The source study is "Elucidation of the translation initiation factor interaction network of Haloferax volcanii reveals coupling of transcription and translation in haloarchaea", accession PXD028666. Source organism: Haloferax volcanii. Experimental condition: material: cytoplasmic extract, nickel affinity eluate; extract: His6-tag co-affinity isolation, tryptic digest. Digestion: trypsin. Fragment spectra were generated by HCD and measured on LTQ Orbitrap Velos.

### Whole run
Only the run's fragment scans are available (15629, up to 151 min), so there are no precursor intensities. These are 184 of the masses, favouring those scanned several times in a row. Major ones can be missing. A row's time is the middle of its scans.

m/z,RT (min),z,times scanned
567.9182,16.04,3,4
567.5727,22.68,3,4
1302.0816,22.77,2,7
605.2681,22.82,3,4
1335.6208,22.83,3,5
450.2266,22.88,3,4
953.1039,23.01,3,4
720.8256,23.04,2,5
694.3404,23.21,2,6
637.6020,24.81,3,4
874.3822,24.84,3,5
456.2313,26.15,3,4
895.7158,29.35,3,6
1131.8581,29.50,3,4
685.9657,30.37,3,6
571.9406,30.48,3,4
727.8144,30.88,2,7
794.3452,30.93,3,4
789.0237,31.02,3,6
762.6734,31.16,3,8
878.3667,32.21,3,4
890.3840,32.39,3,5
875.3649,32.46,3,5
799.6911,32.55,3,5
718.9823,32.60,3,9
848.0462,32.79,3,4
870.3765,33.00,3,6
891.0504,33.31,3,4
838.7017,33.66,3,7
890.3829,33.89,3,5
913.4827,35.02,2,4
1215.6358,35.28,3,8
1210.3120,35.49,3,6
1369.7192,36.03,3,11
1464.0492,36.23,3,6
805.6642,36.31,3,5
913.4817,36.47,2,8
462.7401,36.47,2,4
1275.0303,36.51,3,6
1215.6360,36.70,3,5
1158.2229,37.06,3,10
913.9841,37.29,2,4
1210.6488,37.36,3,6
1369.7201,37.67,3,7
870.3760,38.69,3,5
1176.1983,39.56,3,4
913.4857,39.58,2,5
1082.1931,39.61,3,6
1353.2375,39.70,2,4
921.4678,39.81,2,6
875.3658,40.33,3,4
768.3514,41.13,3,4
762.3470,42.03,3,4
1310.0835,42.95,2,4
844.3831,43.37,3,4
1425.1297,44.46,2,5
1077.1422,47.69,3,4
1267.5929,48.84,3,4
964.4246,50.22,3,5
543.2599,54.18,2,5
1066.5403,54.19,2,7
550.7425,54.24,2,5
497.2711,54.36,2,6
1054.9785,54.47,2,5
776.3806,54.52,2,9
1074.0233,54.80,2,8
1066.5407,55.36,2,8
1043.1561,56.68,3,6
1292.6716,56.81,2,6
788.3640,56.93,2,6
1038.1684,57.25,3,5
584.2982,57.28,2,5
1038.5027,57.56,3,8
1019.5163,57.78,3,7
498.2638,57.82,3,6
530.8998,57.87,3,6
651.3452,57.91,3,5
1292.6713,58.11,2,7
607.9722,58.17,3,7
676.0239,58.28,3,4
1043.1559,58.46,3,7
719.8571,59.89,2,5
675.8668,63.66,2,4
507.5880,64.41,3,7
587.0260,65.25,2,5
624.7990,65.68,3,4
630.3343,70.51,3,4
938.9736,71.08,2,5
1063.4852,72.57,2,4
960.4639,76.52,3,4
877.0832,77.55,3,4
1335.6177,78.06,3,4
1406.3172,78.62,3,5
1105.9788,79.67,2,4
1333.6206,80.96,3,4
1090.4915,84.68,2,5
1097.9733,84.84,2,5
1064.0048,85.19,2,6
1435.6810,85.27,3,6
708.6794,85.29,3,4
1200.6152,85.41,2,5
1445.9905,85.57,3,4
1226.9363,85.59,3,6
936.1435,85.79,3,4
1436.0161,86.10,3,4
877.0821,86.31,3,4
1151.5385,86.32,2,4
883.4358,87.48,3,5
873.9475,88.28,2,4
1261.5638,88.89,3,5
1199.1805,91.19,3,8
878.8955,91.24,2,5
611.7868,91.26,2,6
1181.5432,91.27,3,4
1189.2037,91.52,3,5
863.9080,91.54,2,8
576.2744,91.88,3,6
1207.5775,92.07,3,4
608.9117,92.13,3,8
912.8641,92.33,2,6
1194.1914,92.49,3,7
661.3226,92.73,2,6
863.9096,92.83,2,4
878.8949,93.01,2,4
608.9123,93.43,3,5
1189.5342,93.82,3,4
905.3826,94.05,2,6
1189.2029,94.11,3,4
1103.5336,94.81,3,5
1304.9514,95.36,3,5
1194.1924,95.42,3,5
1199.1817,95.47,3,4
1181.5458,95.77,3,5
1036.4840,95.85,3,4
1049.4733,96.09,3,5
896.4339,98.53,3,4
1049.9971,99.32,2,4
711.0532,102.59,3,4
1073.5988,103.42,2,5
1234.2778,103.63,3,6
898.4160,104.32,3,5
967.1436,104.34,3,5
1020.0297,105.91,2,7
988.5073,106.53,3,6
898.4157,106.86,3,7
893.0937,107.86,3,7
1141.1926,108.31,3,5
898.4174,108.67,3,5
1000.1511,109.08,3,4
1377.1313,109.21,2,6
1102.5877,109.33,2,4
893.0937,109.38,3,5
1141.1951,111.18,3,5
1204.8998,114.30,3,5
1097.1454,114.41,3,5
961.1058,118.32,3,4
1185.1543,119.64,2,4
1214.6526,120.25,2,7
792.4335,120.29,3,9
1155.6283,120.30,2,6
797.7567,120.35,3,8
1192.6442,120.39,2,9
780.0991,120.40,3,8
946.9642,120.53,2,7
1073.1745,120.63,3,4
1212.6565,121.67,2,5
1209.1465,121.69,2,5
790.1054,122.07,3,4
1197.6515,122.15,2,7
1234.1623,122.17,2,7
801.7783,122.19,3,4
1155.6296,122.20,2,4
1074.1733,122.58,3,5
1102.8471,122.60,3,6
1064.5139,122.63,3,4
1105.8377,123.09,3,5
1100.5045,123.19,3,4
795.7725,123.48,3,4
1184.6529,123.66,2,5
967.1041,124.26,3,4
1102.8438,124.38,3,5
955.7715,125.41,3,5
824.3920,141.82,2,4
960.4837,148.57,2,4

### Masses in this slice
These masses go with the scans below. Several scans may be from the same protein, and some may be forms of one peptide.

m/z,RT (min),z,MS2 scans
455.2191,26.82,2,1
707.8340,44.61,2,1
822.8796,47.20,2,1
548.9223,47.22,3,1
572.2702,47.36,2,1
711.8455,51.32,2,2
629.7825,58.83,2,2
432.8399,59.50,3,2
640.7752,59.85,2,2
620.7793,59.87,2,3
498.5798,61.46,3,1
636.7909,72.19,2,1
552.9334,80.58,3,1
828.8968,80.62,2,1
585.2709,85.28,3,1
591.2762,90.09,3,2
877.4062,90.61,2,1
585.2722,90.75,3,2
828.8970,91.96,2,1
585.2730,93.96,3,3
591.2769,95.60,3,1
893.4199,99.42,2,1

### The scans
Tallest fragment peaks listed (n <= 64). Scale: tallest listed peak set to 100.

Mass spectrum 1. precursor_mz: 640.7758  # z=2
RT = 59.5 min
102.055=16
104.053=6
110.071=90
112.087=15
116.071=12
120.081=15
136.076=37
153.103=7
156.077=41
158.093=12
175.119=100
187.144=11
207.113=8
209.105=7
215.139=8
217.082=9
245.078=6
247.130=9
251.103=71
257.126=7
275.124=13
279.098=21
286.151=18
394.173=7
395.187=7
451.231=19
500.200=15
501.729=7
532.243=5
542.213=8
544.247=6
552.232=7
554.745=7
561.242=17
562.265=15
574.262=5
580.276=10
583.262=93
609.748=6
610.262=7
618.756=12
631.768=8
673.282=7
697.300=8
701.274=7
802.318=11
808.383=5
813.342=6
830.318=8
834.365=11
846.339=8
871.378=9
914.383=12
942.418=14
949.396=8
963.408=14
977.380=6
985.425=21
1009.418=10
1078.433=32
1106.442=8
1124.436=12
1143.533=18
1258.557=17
Interpretation: no peptide assigned

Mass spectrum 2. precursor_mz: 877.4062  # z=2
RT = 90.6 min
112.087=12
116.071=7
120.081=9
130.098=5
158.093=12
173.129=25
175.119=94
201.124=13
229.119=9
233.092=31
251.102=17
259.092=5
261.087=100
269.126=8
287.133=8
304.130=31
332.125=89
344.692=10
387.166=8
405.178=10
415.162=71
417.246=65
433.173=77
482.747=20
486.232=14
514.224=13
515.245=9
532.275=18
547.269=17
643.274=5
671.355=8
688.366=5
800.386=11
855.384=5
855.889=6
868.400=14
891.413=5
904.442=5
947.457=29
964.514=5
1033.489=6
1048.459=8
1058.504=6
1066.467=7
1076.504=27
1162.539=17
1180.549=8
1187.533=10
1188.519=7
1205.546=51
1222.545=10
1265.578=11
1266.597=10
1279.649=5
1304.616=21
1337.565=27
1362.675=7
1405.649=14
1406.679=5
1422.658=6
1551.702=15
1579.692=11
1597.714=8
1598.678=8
Interpretation: D(-h2o)YATVEEFERDLER
Confidence in the match: very likely
Matched peaks: 112.09 = imm. R-NH3, 120.08 = imm. F, 158.09 = y1-NH3, 173.13 = internal TV-CO, 175.12 = y1, 201.12 = internal TV, 229.12 = internal VE, 233.09 = a2, 259.09 = internal EE, 261.09 = b2, 287.13 = y2-NH3, 304.13 = a3, 332.13 = b3, 405.18 = a4, 415.16 = b4-H2O, 417.25 = y3, 433.17 = b4, 482.75 = y7++, 515.25 = y4-NH3, 532.28 = y4, 547.27 = y8++, 643.27 = b6-H2O, 800.39 = y6-NH3, 868.40 = precursor-H2O++, 947.46 = y7-NH3, 1076.50 = y8-NH3, 1205.55 = y9-NH3, 1222.55 = b10, 1304.62 = y10-NH3, 1337.57 = b11, 1405.65 = y11-NH3, 1551.70 = a13, 1579.69 = b13

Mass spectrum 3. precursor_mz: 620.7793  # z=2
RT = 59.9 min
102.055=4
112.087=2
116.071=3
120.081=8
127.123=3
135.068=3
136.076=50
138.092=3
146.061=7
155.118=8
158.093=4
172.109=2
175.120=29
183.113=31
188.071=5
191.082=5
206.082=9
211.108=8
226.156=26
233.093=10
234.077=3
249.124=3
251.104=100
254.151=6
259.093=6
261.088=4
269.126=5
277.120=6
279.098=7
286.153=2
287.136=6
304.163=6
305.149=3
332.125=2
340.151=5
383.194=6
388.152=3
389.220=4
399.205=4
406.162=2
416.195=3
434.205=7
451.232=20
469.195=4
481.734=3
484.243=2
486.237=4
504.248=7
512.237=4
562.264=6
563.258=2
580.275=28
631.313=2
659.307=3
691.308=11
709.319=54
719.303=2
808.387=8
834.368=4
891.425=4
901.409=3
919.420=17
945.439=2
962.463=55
Interpretation: DYAT(-h2o)VEEFER
Confidence in the match: very likely
Matched peaks: 102.06 = imm. E, 112.09 = imm. R-NH3, 120.08 = imm. F, 136.08 = imm. Y, 155.12 = internal T(-h2o)V-CO, 158.09 = y1-NH3, 175.12 = y1, 183.11 = internal T(-h2o)V, 249.12 = internal EF-CO, 251.10 = a2, 254.15 = internal AT(-h2o)V, 259.09 = internal EE, 261.09 = b2-H2O, 277.12 = internal EF, 279.10 = b2, 286.15 = y2-H2O, 287.14 = y2-NH3, 304.16 = y2, 332.13 = b3-H2O, 383.19 = internal AT(-h2o)VE, 388.15 = internal EEF-H2O, 406.16 = internal EEF, 434.21 = y3-NH3, 451.23 = y3, 481.73 = y8++, 562.26 = y4-H2O, 580.28 = y4, 691.31 = y5-H2O, 709.32 = y5, 808.39 = y6, 891.43 = y7, 945.44 = y8-NH3, 962.46 = y8

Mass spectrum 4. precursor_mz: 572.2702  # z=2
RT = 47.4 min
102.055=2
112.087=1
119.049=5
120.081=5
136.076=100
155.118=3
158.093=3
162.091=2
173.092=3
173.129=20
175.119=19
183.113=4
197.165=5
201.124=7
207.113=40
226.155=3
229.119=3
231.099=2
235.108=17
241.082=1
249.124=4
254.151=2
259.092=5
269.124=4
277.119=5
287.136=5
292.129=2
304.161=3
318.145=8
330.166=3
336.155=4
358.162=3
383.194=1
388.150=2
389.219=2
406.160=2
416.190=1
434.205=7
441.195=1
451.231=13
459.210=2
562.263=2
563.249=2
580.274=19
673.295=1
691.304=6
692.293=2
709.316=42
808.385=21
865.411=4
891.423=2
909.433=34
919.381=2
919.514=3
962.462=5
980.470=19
Compared with scan 3, the neutral mass is about 97.02 Da lighter. Recurring here: that scan's y1, y2, y3, y4, y5 and y6.
Interpretation: YATVEEFER
Confidence in the match: near certain
Matched peaks: 102.06 = imm. E, 112.09 = imm. R-NH3, 120.08 = imm. F, 136.08 = imm. Y, 158.09 = y1-NH3, 173.09 = internal AT, 173.13 = internal TV-CO, 175.12 = y1, 183.11 = internal TV-H2O, 201.12 = internal TV, 207.11 = a2, 229.12 = internal VE, 231.10 = internal EE-CO, 235.11 = b2, 241.08 = internal EE-H2O, 249.12 = internal EF-CO, 259.09 = internal EE, 277.12 = internal EF, 287.14 = y2-NH3, 304.16 = y2, 318.15 = b3-H2O, 330.17 = internal TVE, 336.16 = b3, 358.16 = internal VEE, 388.15 = internal EEF-H2O, 406.16 = internal EEF, 434.21 = y3-NH3, 451.23 = y3, 459.21 = internal TVEE, 562.26 = y4-H2O, 563.25 = y4-NH3, 580.27 = y4, 691.30 = y5-H2O, 692.29 = y5-NH3, 709.32 = y5, 808.39 = y6, 891.42 = y7-H2O, 909.43 = y7, 962.46 = y8-H2O, 980.47 = y8

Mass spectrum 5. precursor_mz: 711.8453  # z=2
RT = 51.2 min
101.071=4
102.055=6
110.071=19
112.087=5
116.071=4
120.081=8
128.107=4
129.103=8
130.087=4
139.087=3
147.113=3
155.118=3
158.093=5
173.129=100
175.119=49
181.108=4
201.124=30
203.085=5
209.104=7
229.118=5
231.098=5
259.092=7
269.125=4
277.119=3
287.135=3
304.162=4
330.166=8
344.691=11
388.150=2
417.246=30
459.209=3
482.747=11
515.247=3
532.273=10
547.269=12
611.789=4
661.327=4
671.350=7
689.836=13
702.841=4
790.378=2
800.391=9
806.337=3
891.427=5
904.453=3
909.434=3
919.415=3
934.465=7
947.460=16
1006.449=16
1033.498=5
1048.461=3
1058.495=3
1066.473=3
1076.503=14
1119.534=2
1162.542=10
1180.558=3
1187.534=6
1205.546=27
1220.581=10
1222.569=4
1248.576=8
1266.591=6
Relative to scan 2, this peptide measures about 331.12 Da lighter. Recurring here: that scan's y1, y3, y4, y7++ and y8++. Shifted by that mass: scan 2's b10 to 891.43 (b7 here), b11 to 1006.45 (b8 here), b13 to 1248.58 (b10 here).
Interpretation: TVEEFERDLER
Confidence in the match: near certain
Matched peaks: 102.06 = imm. E, 112.09 = imm. R-NH3, 120.08 = imm. F, 158.09 = y1-NH3, 173.13 = a2, 175.12 = y1, 201.12 = b2, 229.12 = internal VE, 231.10 = internal EE-CO, 259.09 = internal EE, 277.12 = internal EF, 287.14 = y2-NH3, 304.16 = y2, 330.17 = b3, 344.69 = y5++, 417.25 = y3, 459.21 = b4, 482.75 = y7++, 515.25 = y4-NH3, 532.27 = y4, 547.27 = y8++, 611.79 = y9++, 661.33 = y10++, 671.35 = y5-NH3, 702.84 = precursor-H2O++, 800.39 = y6-NH3, 891.43 = b7, 947.46 = y7-NH3, 1006.45 = b8, 1076.50 = y8-NH3, 1119.53 = b9, 1205.55 = y9-NH3, 1220.58 = a10, 1222.57 = y9, 1248.58 = b10

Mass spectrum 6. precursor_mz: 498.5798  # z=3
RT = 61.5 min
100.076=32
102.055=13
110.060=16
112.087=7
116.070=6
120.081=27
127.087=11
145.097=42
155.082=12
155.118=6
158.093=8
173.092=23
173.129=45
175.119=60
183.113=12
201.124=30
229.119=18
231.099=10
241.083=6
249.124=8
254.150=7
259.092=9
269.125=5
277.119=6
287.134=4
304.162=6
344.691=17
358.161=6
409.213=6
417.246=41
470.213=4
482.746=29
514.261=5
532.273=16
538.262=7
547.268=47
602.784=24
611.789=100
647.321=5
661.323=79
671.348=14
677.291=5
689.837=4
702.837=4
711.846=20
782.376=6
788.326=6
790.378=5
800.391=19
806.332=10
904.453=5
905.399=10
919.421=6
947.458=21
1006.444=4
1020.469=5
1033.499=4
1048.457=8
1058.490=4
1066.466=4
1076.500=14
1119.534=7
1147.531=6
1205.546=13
Relative to scan 5, this peptide measures about 71.04 Da heavier. Recurring here: scan 5's y2, y3, y4, y5++, y7++, y8++, y9++ and y10++.
Interpretation: ATVEEFERDLER
Confidence in the match: near certain
Matched peaks: 102.06 = imm. E, 112.09 = imm. R-NH3, 120.08 = imm. F, 145.10 = a2, 155.08 = b2-H2O, 158.09 = y1-NH3, 173.09 = b2, 173.13 = internal TV-CO, 175.12 = y1, 183.11 = internal TV-H2O, 201.12 = internal TV, 229.12 = internal VE, 231.10 = internal EE-CO, 241.08 = internal EE-H2O, 249.12 = internal EF-CO, 254.15 = b3-H2O, 259.09 = internal EE, 277.12 = internal EF, 287.13 = y2-NH3, 304.16 = y2, 344.69 = y5++, 358.16 = internal VEE, 409.21 = y6++, 417.25 = y3, 482.75 = y7++, 514.26 = y4-H2O, 532.27 = y4, 538.26 = y8-H2O++, 547.27 = y8++, 602.78 = y9-H2O++, 611.79 = y9++, 661.32 = y10++, 671.35 = y5-NH3, 702.84 = y11-H2O++, 711.85 = y11++, 800.39 = y6-NH3, 947.46 = y7-NH3, 1076.50 = y8-NH3, 1205.55 = y9-NH3

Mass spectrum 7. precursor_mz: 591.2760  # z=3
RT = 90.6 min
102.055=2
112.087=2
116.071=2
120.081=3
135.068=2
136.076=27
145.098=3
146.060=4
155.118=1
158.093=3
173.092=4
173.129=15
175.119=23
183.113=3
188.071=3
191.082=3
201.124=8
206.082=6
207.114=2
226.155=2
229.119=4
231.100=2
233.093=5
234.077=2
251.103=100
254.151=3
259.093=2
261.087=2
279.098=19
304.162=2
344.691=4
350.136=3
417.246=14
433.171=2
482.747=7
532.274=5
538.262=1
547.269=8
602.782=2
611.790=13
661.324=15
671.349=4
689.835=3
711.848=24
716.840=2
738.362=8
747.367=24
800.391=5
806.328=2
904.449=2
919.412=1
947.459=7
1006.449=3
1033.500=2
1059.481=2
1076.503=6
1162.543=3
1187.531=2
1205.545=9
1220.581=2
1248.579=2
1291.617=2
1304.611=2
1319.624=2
Compared with scan 2, the neutral mass is about 18.01 Da heavier. The peaks in common include that scan's y1, y3, y4, y7++ and y8++. Moved by the same mass: scan 2's b2 to 279.10, b3 to 350.14.
Interpretation: DYATVEEFERDLER
Confidence in the match: near certain
Matched peaks: 102.06 = imm. E, 112.09 = imm. R-NH3, 120.08 = imm. F, 136.08 = imm. Y, 145.10 = internal AT-CO, 158.09 = y1-NH3, 173.09 = internal AT, 173.13 = internal TV-CO, 175.12 = y1, 183.11 = internal TV-H2O, 201.12 = internal TV, 229.12 = internal VE, 231.10 = internal EE-CO, 251.10 = a2, 259.09 = internal EE, 261.09 = b2-H2O, 279.10 = b2, 304.16 = y2, 344.69 = y5++, 350.14 = b3, 417.25 = y3, 433.17 = b4-H2O, 482.75 = y7++, 532.27 = y4, 538.26 = y8-H2O++, 547.27 = y8++, 602.78 = y9-H2O++, 611.79 = y9++, 661.32 = y10++, 671.35 = y5-NH3, 711.85 = y11++, 738.36 = y12-H2O++, 747.37 = y12++, 800.39 = y6-NH3, 947.46 = y7-NH3, 1076.50 = y8-NH3, 1205.55 = y9-NH3, 1304.61 = y10-NH3

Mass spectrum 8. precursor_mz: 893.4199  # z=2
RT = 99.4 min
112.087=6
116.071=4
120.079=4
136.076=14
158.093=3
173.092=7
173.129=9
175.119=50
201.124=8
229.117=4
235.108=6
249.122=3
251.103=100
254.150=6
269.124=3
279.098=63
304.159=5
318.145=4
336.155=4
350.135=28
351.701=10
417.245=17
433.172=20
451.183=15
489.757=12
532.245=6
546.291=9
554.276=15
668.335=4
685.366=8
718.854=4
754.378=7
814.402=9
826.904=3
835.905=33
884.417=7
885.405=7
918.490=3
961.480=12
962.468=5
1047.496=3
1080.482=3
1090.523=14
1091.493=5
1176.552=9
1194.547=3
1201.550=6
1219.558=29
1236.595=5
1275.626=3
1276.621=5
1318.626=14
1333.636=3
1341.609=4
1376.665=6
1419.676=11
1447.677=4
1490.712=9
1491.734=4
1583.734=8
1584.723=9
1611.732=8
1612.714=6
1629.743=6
Interpretation: no reliable match

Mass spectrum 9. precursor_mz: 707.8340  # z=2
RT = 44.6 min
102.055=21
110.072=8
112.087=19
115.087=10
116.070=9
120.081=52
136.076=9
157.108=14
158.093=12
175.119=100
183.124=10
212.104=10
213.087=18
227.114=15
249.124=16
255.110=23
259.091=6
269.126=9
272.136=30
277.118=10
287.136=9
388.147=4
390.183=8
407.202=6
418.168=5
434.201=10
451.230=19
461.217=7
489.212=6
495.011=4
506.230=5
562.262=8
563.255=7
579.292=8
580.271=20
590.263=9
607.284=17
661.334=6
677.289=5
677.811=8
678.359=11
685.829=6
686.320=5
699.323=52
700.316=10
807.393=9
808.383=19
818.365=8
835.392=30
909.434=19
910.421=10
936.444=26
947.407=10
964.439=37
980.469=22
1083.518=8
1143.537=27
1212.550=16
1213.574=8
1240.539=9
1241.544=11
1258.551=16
Compared with scan 4, this peptide measures about 271.13 Da heavier. The peaks in common include that scan's y1, y3, y4, y6, y7 and y8. Moved by the same mass: that scan's b2 to 506.23 (b4 here), b3 to 607.28 (b5 here).
Interpretation: RDYATVEEFER
Confidence in the match: near certain
Matched peaks: 102.06 = imm. E, 112.09 = imm. R-NH3, 120.08 = imm. F, 136.08 = imm. Y, 157.11 = y1-H2O, 158.09 = y1-NH3, 175.12 = y1, 249.12 = internal EF-CO, 255.11 = b2-NH3, 259.09 = internal EE, 272.14 = b2, 277.12 = internal EF, 287.14 = y2-NH3, 407.20 = a3, 418.17 = b3-NH3, 434.20 = y3-NH3, 451.23 = y3, 489.21 = b4-NH3, 506.23 = b4, 562.26 = y4-H2O, 579.29 = a5, 580.27 = y4, 590.26 = b5-NH3, 607.28 = b5, 699.32 = precursor-NH3++, 808.38 = y6, 818.37 = b7-NH3, 835.39 = b7, 909.43 = y7, 936.44 = a8, 947.41 = b8-NH3, 964.44 = b8, 980.47 = y8, 1143.54 = y9, 1212.55 = a10, 1240.54 = b10, 1241.54 = y10-NH3, 1258.55 = y10

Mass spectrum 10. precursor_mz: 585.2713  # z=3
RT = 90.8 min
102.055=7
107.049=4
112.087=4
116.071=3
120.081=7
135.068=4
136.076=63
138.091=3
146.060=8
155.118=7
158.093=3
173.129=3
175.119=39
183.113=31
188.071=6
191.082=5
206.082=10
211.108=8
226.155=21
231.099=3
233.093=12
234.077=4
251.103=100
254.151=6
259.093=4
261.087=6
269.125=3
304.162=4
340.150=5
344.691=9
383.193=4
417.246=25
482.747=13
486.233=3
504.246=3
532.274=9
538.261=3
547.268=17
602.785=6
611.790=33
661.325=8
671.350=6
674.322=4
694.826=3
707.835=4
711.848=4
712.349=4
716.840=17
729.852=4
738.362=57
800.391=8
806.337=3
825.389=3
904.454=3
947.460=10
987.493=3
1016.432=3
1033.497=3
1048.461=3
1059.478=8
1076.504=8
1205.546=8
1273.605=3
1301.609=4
Same neutral mass as scan 2, at another charge and at about the same time. Recurring here: that scan's b2, y1, y3, y4, y7++ and y8++.
Interpretation: D(-h2o)YATVEEFERDLER
Confidence in the match: toss-up
Other candidates: DYAT(-h2o)VEEFERDLER, long shot
These differ only in where the modification sits.
Matched peaks (best match): 102.06 = imm. E, 112.09 = imm. R-NH3, 120.08 = imm. F, 136.08 = imm. Y, 158.09 = y1-NH3, 175.12 = y1, 231.10 = internal EE-CO, 233.09 = a2, 259.09 = internal EE, 261.09 = b2, 304.16 = y2, 344.69 = y5++, 417.25 = y3, 482.75 = y7++, 532.27 = y4, 538.26 = y8-H2O++, 547.27 = y8++, 602.79 = y9-H2O++, 611.79 = y9++, 661.33 = y10++, 671.35 = y5-NH3, 711.85 = y11++, 712.35 = y11++ iso1, 738.36 = y12-H2O++, 800.39 = y6-NH3, 947.46 = y7-NH3, 1076.50 = y8-NH3, 1205.55 = y9-NH3

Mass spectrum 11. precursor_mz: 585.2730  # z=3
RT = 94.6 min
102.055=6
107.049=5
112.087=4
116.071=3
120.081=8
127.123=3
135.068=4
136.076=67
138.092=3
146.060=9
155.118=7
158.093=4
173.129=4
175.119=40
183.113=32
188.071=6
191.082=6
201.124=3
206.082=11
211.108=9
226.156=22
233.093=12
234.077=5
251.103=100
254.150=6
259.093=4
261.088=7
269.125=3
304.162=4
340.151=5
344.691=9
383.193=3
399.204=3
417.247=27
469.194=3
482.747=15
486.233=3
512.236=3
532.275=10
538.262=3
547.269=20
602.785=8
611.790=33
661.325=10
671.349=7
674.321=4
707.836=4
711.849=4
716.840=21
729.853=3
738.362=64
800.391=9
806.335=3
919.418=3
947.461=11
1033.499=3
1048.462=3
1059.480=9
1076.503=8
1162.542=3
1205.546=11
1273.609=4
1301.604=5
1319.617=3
Same neutral mass as scan 2, at another charge, but 4 min later. Recurring here: scan 2's b2, y1, y3, y4, y7++ and y8++.
Interpretation: D(-h2o)YATVEEFERDLER
Confidence in the match: toss-up
Other candidates: DYAT(-h2o)VEEFERDLER, long shot
These differ only in where the modification sits.
Matched peaks (best match): 102.06 = imm. E, 112.09 = imm. R-NH3, 120.08 = imm. F, 136.08 = imm. Y, 158.09 = y1-NH3, 173.13 = internal TV-CO, 175.12 = y1, 183.11 = internal TV-H2O, 201.12 = internal TV, 233.09 = a2, 259.09 = internal EE, 261.09 = b2, 304.16 = y2, 344.69 = y5++, 417.25 = y3, 482.75 = y7++, 532.28 = y4, 538.26 = y8-H2O++, 547.27 = y8++, 602.79 = y9-H2O++, 611.79 = y9++, 661.33 = y10++, 671.35 = y5-NH3, 711.85 = y11++, 738.36 = y12-H2O++, 800.39 = y6-NH3, 947.46 = y7-NH3, 1076.50 = y8-NH3, 1205.55 = y9-NH3

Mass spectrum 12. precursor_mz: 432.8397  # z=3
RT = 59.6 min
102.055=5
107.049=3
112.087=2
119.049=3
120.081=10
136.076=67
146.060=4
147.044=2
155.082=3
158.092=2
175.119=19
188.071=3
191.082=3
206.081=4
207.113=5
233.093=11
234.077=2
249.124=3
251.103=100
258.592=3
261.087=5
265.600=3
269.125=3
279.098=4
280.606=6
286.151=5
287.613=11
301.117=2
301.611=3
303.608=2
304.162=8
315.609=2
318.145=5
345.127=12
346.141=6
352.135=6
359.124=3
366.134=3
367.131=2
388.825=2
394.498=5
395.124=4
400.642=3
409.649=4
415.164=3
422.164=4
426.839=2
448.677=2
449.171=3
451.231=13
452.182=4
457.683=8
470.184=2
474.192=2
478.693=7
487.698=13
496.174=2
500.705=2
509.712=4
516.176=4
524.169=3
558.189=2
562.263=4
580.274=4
Compared with scan 3, this peptide measures about 55.95 Da heavier. Shared peaks include scan 3's b2, y1, y2, y3 and y4. Shifted by that mass, divided by the ion's charge: scan 3's y8++ to 509.71.
Interpretation: DYATVEEFER with a calcium ion in place of two protons (+37.947 Da); the site is not settled
Confidence in the match: very likely
Matched peaks: 102.06 = imm. E, 112.09 = imm. R-NH3, 120.08 = imm. F, 136.08 = imm. Y, 158.09 = y1-NH3, 175.12 = y1, 251.10 = a2, 261.09 = b2-H2O, 279.10 = b2, 286.15 = y2-H2O, 304.16 = y2, 394.50 = y9+++, 426.84 = precursor-H2O+++, 451.23 = y3, 474.19 = y7++, 500.71 = y8-H2O++, 509.71 = y8++, 562.26 = y4-H2O, 580.27 = y4

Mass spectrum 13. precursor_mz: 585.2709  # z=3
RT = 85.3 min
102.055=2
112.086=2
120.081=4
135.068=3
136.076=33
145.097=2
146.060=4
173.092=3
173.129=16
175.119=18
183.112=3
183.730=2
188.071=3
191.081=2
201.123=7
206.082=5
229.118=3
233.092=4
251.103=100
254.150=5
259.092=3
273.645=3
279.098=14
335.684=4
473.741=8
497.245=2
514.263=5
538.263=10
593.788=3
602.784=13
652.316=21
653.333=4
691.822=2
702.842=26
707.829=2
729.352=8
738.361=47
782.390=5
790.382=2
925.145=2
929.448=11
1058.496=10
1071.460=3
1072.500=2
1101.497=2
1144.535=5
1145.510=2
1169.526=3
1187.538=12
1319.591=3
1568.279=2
Relative to scan 7, this peptide measures about 18.02 Da lighter. Shared peaks include scan 7's b2 and y1. Moved by the same mass, divided by the ion's charge: that scan's y4 to 514.26, y5++ to 335.68, y7++ to 473.74, y8++ to 538.26, y9++ to 602.78.
Interpretation: DYATVEEFERD(-h2o)LER
Confidence in the match: likely
Other candidates: DYATVEEFERDLE(-h2o)R, long shot
These differ only in where the modification sits.
Matched peaks (best match): 102.06 = imm. E, 112.09 = imm. R-NH3, 120.08 = imm. F, 136.08 = imm. Y, 145.10 = internal AT-CO, 173.09 = internal AT, 173.13 = internal TV-CO, 175.12 = y1, 183.11 = internal TV-H2O, 201.12 = internal TV, 229.12 = internal VE, 251.10 = a2, 259.09 = internal EE, 279.10 = b2, 335.68 = y5++, 473.74 = y7++, 514.26 = y4, 538.26 = y8++, 602.78 = y9++, 652.32 = y10++, 653.33 = y5-NH3, 702.84 = y11++, 729.35 = y12-H2O++, 738.36 = y12++, 929.45 = y7-NH3, 1058.50 = y8-NH3, 1187.54 = y9-NH3

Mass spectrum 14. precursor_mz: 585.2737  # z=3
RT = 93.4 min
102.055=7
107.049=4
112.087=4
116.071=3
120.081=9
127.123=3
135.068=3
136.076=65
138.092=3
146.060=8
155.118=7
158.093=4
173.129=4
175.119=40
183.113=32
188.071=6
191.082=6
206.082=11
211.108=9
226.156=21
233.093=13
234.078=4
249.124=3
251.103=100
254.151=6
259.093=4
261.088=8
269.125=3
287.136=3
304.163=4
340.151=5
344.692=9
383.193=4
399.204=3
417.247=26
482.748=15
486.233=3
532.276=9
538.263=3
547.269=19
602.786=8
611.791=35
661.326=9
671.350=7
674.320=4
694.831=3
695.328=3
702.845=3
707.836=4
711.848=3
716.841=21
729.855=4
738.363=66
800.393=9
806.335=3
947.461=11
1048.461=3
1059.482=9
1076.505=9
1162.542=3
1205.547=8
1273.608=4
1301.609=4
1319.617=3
Interpretation: none found

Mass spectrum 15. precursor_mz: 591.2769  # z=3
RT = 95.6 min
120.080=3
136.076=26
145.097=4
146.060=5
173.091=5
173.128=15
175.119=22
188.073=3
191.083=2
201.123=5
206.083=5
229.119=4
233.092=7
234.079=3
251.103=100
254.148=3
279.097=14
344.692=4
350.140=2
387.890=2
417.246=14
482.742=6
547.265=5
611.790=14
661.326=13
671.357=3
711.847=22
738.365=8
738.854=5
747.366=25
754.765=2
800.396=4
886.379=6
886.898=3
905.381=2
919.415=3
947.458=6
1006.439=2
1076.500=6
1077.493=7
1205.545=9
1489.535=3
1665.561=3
Same precursor as scan 7, but 5 min later. Recurring here: scan 7's y3, y5++, y7++, y8++, y9++, y10++, y11++ and y12++.
Interpretation: DYATVEEFERDLER
Confidence in the match: near certain
Matched peaks: 120.08 = imm. F, 136.08 = imm. Y, 145.10 = internal AT-CO, 173.09 = internal AT, 173.13 = internal TV-CO, 175.12 = y1, 201.12 = internal TV, 229.12 = internal VE, 251.10 = a2, 279.10 = b2, 344.69 = y5++, 350.14 = b3, 417.25 = y3, 482.74 = y7++, 547.27 = y8++, 611.79 = y9++, 661.33 = y10++, 671.36 = y5-NH3, 711.85 = y11++, 738.37 = y12-H2O++, 738.85 = y12-NH3++, 747.37 = y12++, 800.40 = y6-NH3, 947.46 = y7-NH3, 1076.50 = y8-NH3, 1205.55 = y9-NH3

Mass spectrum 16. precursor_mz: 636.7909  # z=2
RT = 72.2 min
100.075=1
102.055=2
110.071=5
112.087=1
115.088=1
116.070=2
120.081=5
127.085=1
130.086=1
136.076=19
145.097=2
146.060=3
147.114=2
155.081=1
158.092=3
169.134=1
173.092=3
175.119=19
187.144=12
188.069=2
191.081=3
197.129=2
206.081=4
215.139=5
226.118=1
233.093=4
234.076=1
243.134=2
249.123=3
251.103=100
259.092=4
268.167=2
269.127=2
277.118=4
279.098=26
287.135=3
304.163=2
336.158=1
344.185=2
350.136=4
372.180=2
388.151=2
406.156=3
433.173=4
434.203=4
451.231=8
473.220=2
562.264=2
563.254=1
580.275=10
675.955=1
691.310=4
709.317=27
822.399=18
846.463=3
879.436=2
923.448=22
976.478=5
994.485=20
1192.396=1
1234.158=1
Interpretation: unidentified

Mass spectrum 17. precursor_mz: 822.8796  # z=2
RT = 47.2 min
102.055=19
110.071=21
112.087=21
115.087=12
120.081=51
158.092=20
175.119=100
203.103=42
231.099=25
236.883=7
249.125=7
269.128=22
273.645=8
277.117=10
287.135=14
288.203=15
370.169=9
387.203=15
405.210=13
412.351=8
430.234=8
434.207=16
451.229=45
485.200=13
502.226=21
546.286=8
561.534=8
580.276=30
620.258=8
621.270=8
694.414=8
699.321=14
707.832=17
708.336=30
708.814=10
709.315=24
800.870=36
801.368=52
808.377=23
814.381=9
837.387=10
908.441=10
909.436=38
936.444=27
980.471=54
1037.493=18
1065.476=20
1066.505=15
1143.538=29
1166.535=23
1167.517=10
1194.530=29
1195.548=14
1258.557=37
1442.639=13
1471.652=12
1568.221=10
Compared with scan 9, this peptide measures about 230.09 Da heavier. Recurring here: that scan's y1, y3, y4, y6, y7, y8, y9 and y10. Shifted by that mass: that scan's b2 to 502.23 (b4 here), b5 to 837.39 (b7 here), b7 to 1065.48 (b9 here), b8 to 1194.53 (b10 here).
Interpretation: TERDYATVEEFER
Confidence in the match: near certain
Matched peaks: 102.06 = imm. E, 112.09 = imm. R-NH3, 120.08 = imm. F, 158.09 = y1-NH3, 175.12 = y1, 203.10 = a2, 231.10 = b2, 249.13 = internal EF-CO, 277.12 = internal EF, 287.14 = y2-NH3, 370.17 = b3-NH3, 387.20 = b3, 434.21 = y3-NH3, 451.23 = y3, 485.20 = b4-NH3, 502.23 = b4, 580.28 = y4, 621.27 = y10-NH3++, 699.32 = y11-NH3++, 707.83 = y11++, 709.32 = y5, 808.38 = y6, 814.38 = precursor-NH3++, 837.39 = b7, 909.44 = y7, 936.44 = b8, 980.47 = y8, 1037.49 = a9, 1065.48 = b9, 1143.54 = y9, 1166.54 = a10, 1194.53 = b10, 1258.56 = y10

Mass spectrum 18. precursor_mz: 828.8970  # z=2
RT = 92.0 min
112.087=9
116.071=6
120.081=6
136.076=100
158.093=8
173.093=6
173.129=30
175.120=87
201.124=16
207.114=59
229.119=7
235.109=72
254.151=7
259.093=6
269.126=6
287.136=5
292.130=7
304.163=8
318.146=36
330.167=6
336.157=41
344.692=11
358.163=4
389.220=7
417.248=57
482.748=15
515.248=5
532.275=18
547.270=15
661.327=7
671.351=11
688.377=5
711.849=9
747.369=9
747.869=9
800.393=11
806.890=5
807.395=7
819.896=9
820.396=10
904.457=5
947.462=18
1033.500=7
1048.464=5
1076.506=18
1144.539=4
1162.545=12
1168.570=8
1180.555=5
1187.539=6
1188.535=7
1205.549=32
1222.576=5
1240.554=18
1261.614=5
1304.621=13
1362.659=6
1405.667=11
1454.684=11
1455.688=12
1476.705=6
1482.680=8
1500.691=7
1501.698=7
Relative to scan 7, the neutral mass is about 115.03 Da lighter. The peaks in common include that scan's y2, y3, y4, y7++, y8++, y10++, y11++ and y12++. Shifted by that mass: that scan's b3 to 235.11 (b2 here).
Interpretation: YATVEEFERDLER
Confidence in the match: near certain
Matched peaks: 112.09 = imm. R-NH3, 120.08 = imm. F, 136.08 = imm. Y, 158.09 = y1-NH3, 173.09 = internal AT, 173.13 = internal TV-CO, 175.12 = y1, 201.12 = internal TV, 207.11 = a2, 229.12 = internal VE, 235.11 = b2, 259.09 = internal EE, 287.14 = y2-NH3, 304.16 = y2, 318.15 = b3-H2O, 330.17 = internal TVE, 336.16 = b3, 358.16 = internal VEE, 417.25 = y3, 482.75 = y7++, 515.25 = y4-NH3, 532.28 = y4, 547.27 = y8++, 661.33 = y10++, 671.35 = y5-NH3, 688.38 = y5, 711.85 = y11++, 747.37 = y12++, 747.87 = y12++ iso1, 800.39 = y6-NH3, 819.90 = precursor-H2O++, 820.40 = precursor-H2O++ iso1, 947.46 = y7-NH3, 1076.51 = y8-NH3, 1205.55 = y9-NH3, 1222.58 = y9, 1240.55 = b10, 1304.62 = y10-NH3, 1405.67 = y11-NH3, 1454.68 = a12, 1455.69 = a12 iso1, 1476.71 = y12-NH3, 1482.68 = b12

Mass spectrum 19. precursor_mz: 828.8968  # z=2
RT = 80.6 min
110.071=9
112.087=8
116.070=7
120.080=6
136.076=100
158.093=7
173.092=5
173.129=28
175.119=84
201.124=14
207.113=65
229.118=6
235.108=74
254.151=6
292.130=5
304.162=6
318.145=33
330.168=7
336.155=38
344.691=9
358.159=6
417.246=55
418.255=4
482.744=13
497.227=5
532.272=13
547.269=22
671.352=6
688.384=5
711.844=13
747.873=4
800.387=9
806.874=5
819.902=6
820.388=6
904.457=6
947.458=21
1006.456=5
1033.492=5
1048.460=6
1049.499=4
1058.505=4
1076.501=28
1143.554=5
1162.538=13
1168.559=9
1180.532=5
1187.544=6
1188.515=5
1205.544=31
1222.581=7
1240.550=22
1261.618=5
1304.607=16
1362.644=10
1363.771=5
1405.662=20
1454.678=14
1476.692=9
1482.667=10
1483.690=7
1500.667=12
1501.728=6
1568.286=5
Same precursor as scan 18, but 11 min earlier. Shared peaks include scan 18's y1, y2, y3, y4, y7++, y8++, y9 and y11++.
Interpretation: YATVEEFERDLER
Confidence in the match: near certain
Matched peaks: 112.09 = imm. R-NH3, 120.08 = imm. F, 136.08 = imm. Y, 158.09 = y1-NH3, 173.09 = internal AT, 173.13 = internal TV-CO, 175.12 = y1, 201.12 = internal TV, 207.11 = a2, 229.12 = internal VE, 235.11 = b2, 304.16 = y2, 318.15 = b3-H2O, 330.17 = internal TVE, 336.16 = b3, 358.16 = internal VEE, 417.25 = y3, 482.74 = y7++, 532.27 = y4, 547.27 = y8++, 671.35 = y5-NH3, 711.84 = y11++, 800.39 = y6-NH3, 819.90 = precursor-H2O++, 820.39 = precursor-NH3++, 947.46 = y7-NH3, 1076.50 = y8-NH3, 1205.54 = y9-NH3, 1222.58 = y9, 1240.55 = b10, 1304.61 = y10-NH3, 1405.66 = y11-NH3, 1454.68 = a12, 1476.69 = y12-NH3, 1482.67 = b12

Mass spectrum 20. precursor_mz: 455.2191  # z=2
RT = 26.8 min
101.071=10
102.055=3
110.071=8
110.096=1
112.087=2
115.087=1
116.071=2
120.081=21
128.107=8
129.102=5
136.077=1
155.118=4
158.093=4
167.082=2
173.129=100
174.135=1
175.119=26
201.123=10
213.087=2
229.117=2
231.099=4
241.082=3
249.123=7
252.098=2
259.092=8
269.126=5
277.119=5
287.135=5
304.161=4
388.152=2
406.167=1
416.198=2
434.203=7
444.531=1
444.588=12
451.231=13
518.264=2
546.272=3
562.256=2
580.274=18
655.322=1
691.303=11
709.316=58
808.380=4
Against scan 4, this peptide measures about 234.10 Da lighter. The peaks in common include scan 4's y1, y2, y3, y4, y5 and y6.
Interpretation: TVEEFER
Confidence in the match: near certain
Matched peaks: 102.06 = imm. E, 112.09 = imm. R-NH3, 120.08 = imm. F, 158.09 = y1-NH3, 173.13 = a2, 175.12 = y1, 201.12 = b2, 229.12 = internal VE, 231.10 = internal EE-CO, 241.08 = internal EE-H2O, 249.12 = internal EF-CO, 259.09 = internal EE, 277.12 = internal EF, 287.14 = y2-NH3, 304.16 = y2, 434.20 = y3-NH3, 451.23 = y3, 580.27 = y4, 691.30 = y5-H2O, 709.32 = y5, 808.38 = y6

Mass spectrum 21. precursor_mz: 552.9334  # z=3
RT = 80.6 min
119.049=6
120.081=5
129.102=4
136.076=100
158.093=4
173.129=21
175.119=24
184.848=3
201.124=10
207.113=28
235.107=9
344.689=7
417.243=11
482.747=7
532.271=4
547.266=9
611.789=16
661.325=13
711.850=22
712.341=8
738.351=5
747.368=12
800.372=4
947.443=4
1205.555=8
Same neutral mass as scan 19, at another charge and at about the same time. The peaks in common include scan 19's b2, y1, y3, y4, y7++, y8++ and y11++.
Interpretation: YATVEEFERDLER
Confidence in the match: near certain
Matched peaks: 120.08 = imm. F, 136.08 = imm. Y, 158.09 = y1-NH3, 173.13 = internal TV-CO, 175.12 = y1, 201.12 = internal TV, 207.11 = a2, 235.11 = b2, 344.69 = y5++, 417.24 = y3, 482.75 = y7++, 532.27 = y4, 547.27 = y8++, 611.79 = y9++, 661.33 = y10++, 711.85 = y11++, 738.35 = y12-H2O++, 747.37 = y12++, 947.44 = y7-NH3, 1205.56 = y9-NH3

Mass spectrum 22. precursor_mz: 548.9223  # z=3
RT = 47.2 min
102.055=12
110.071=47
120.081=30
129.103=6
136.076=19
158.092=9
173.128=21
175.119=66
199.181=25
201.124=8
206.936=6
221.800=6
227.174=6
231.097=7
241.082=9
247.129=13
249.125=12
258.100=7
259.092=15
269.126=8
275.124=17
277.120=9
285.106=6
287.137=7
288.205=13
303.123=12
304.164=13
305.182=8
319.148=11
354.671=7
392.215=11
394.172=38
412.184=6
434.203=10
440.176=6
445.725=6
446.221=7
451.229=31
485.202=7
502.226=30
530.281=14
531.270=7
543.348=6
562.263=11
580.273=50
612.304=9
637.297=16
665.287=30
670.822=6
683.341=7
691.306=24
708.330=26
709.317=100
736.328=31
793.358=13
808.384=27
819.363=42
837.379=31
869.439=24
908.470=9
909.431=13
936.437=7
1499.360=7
Same neutral mass as scan 17, in a different charge state and at about the same time. Recurring here: that scan's b7, b8, y1, y3, y4, y5, y6 and y7.
Interpretation: TERDYATVEEFER
Confidence in the match: near certain
Matched peaks: 102.06 = imm. E, 120.08 = imm. F, 136.08 = imm. Y, 158.09 = y1-NH3, 173.13 = internal TV-CO, 175.12 = y1, 201.12 = internal TV, 231.10 = b2, 241.08 = internal EE-H2O, 249.13 = internal EF-CO, 259.09 = internal EE, 277.12 = internal EF, 287.14 = y2-NH3, 304.16 = y2, 434.20 = y3-NH3, 451.23 = y3, 485.20 = b4-NH3, 502.23 = b4, 562.26 = y4-H2O, 580.27 = y4, 637.30 = a5, 665.29 = b5, 691.31 = y5-H2O, 708.33 = a6, 709.32 = y5, 736.33 = b6, 808.38 = y6, 819.36 = b7-H2O, 837.38 = b7, 909.43 = y7, 936.44 = b8

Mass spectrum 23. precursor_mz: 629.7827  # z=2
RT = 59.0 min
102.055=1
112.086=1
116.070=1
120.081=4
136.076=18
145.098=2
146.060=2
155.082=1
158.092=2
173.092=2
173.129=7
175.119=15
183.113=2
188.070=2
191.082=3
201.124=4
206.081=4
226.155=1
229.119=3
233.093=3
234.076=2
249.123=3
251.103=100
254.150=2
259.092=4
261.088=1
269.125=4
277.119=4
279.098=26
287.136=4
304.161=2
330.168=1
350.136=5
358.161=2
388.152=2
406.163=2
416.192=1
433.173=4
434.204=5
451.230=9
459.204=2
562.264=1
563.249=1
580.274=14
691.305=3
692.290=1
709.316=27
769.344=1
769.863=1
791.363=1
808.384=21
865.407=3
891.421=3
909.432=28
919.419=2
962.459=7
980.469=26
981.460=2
Relative to scan 3, this peptide measures about 18.01 Da heavier. Recurring here: that scan's b2, y1, y2, y3, y4, y5 and y6. Moved by the same mass: that scan's y7 to 909.43, y8 to 980.47.
Interpretation: DYATVEEFER
Confidence in the match: near certain
Matched peaks: 102.06 = imm. E, 112.09 = imm. R-NH3, 120.08 = imm. F, 136.08 = imm. Y, 145.10 = internal AT-CO, 155.08 = internal AT-H2O, 158.09 = y1-NH3, 173.09 = internal AT, 173.13 = internal TV-CO, 175.12 = y1, 183.11 = internal TV-H2O, 201.12 = internal TV, 229.12 = internal VE, 249.12 = internal EF-CO, 251.10 = a2, 259.09 = internal EE, 261.09 = b2-H2O, 277.12 = internal EF, 279.10 = b2, 287.14 = y2-NH3, 304.16 = y2, 330.17 = internal TVE, 350.14 = b3, 358.16 = internal VEE, 388.15 = internal EEF-H2O, 406.16 = internal EEF, 433.17 = b4-H2O, 434.20 = y3-NH3, 451.23 = y3, 562.26 = y4-H2O, 563.25 = y4-NH3, 580.27 = y4, 691.31 = y5-H2O, 692.29 = y5-NH3, 709.32 = y5, 791.36 = y6-NH3, 808.38 = y6, 891.42 = y7-H2O, 909.43 = y7, 962.46 = y8-H2O, 980.47 = y8

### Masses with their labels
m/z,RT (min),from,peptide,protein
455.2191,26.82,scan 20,TVEEFER,Translation initiation factor eIF-2B (A0A6C0UW22)
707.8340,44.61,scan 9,RDYATVEEFER,Translation initiation factor eIF-2B (A0A6C0UW22)
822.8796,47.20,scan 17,TERDYATVEEFER,Translation initiation factor eIF-2B (A0A6C0UW22)
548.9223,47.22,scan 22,TERDYATVEEFER,Translation initiation factor eIF-2B (A0A6C0UW22)
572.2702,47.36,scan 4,YATVEEFER,Translation initiation factor eIF-2B (A0A6C0UW22)
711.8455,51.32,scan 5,TVEEFERDLER,Translation initiation factor eIF-2B (A0A6C0UW22)
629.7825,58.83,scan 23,DYATVEEFER,Translation initiation factor eIF-2B (A0A6C0UW22)
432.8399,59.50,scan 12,DYATVEEFER with a calcium ion in place of two protons (+37.947 Da); the site is not settled,Translation initiation factor eIF-2B (A0A6C0UW22)
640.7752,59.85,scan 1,not assigned,-
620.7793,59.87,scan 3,DYAT(-h2o)VEEFER,Translation initiation factor eIF-2B (A0A6C0UW22)
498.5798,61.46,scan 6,ATVEEFERDLER,Translation initiation factor eIF-2B (A0A6C0UW22)
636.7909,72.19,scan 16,not assigned,-
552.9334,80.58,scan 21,YATVEEFERDLER,Translation initiation factor eIF-2B (A0A6C0UW22)
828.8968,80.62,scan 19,YATVEEFERDLER,Translation initiation factor eIF-2B (A0A6C0UW22)
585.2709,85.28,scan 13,DYATVEEFERD(-h2o)LER (site uncertain),Translation initiation factor eIF-2B (A0A6C0UW22)
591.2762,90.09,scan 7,DYATVEEFERDLER,Translation initiation factor eIF-2B (A0A6C0UW22)
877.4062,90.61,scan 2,D(-h2o)YATVEEFERDLER,Translation initiation factor eIF-2B (A0A6C0UW22)
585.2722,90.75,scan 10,D(-h2o)YATVEEFERDLER (uncertain),"Translation initiation factor eIF-2B (A0A6C0UW22), if the peptide is right"
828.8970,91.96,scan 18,YATVEEFERDLER,Translation initiation factor eIF-2B (A0A6C0UW22)
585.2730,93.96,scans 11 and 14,D(-h2o)YATVEEFERDLER (uncertain),"Translation initiation factor eIF-2B (A0A6C0UW22), if the peptide is right"
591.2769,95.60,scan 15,DYATVEEFERDLER,Translation initiation factor eIF-2B (A0A6C0UW22)
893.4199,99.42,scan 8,not assigned,-

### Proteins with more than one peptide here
- Scans 2, 3, 4, 5, 6, 7, 9, 12, 13, 15, 17, 18, 19, 20, 21, 22 and 23: 9 peptides of Translation initiation factor eIF-2B (FQA18_04565, A0A6C0UW22). These scans cover residues 32-48 of its 282 residues. Scans 10 and 11 may belong here too.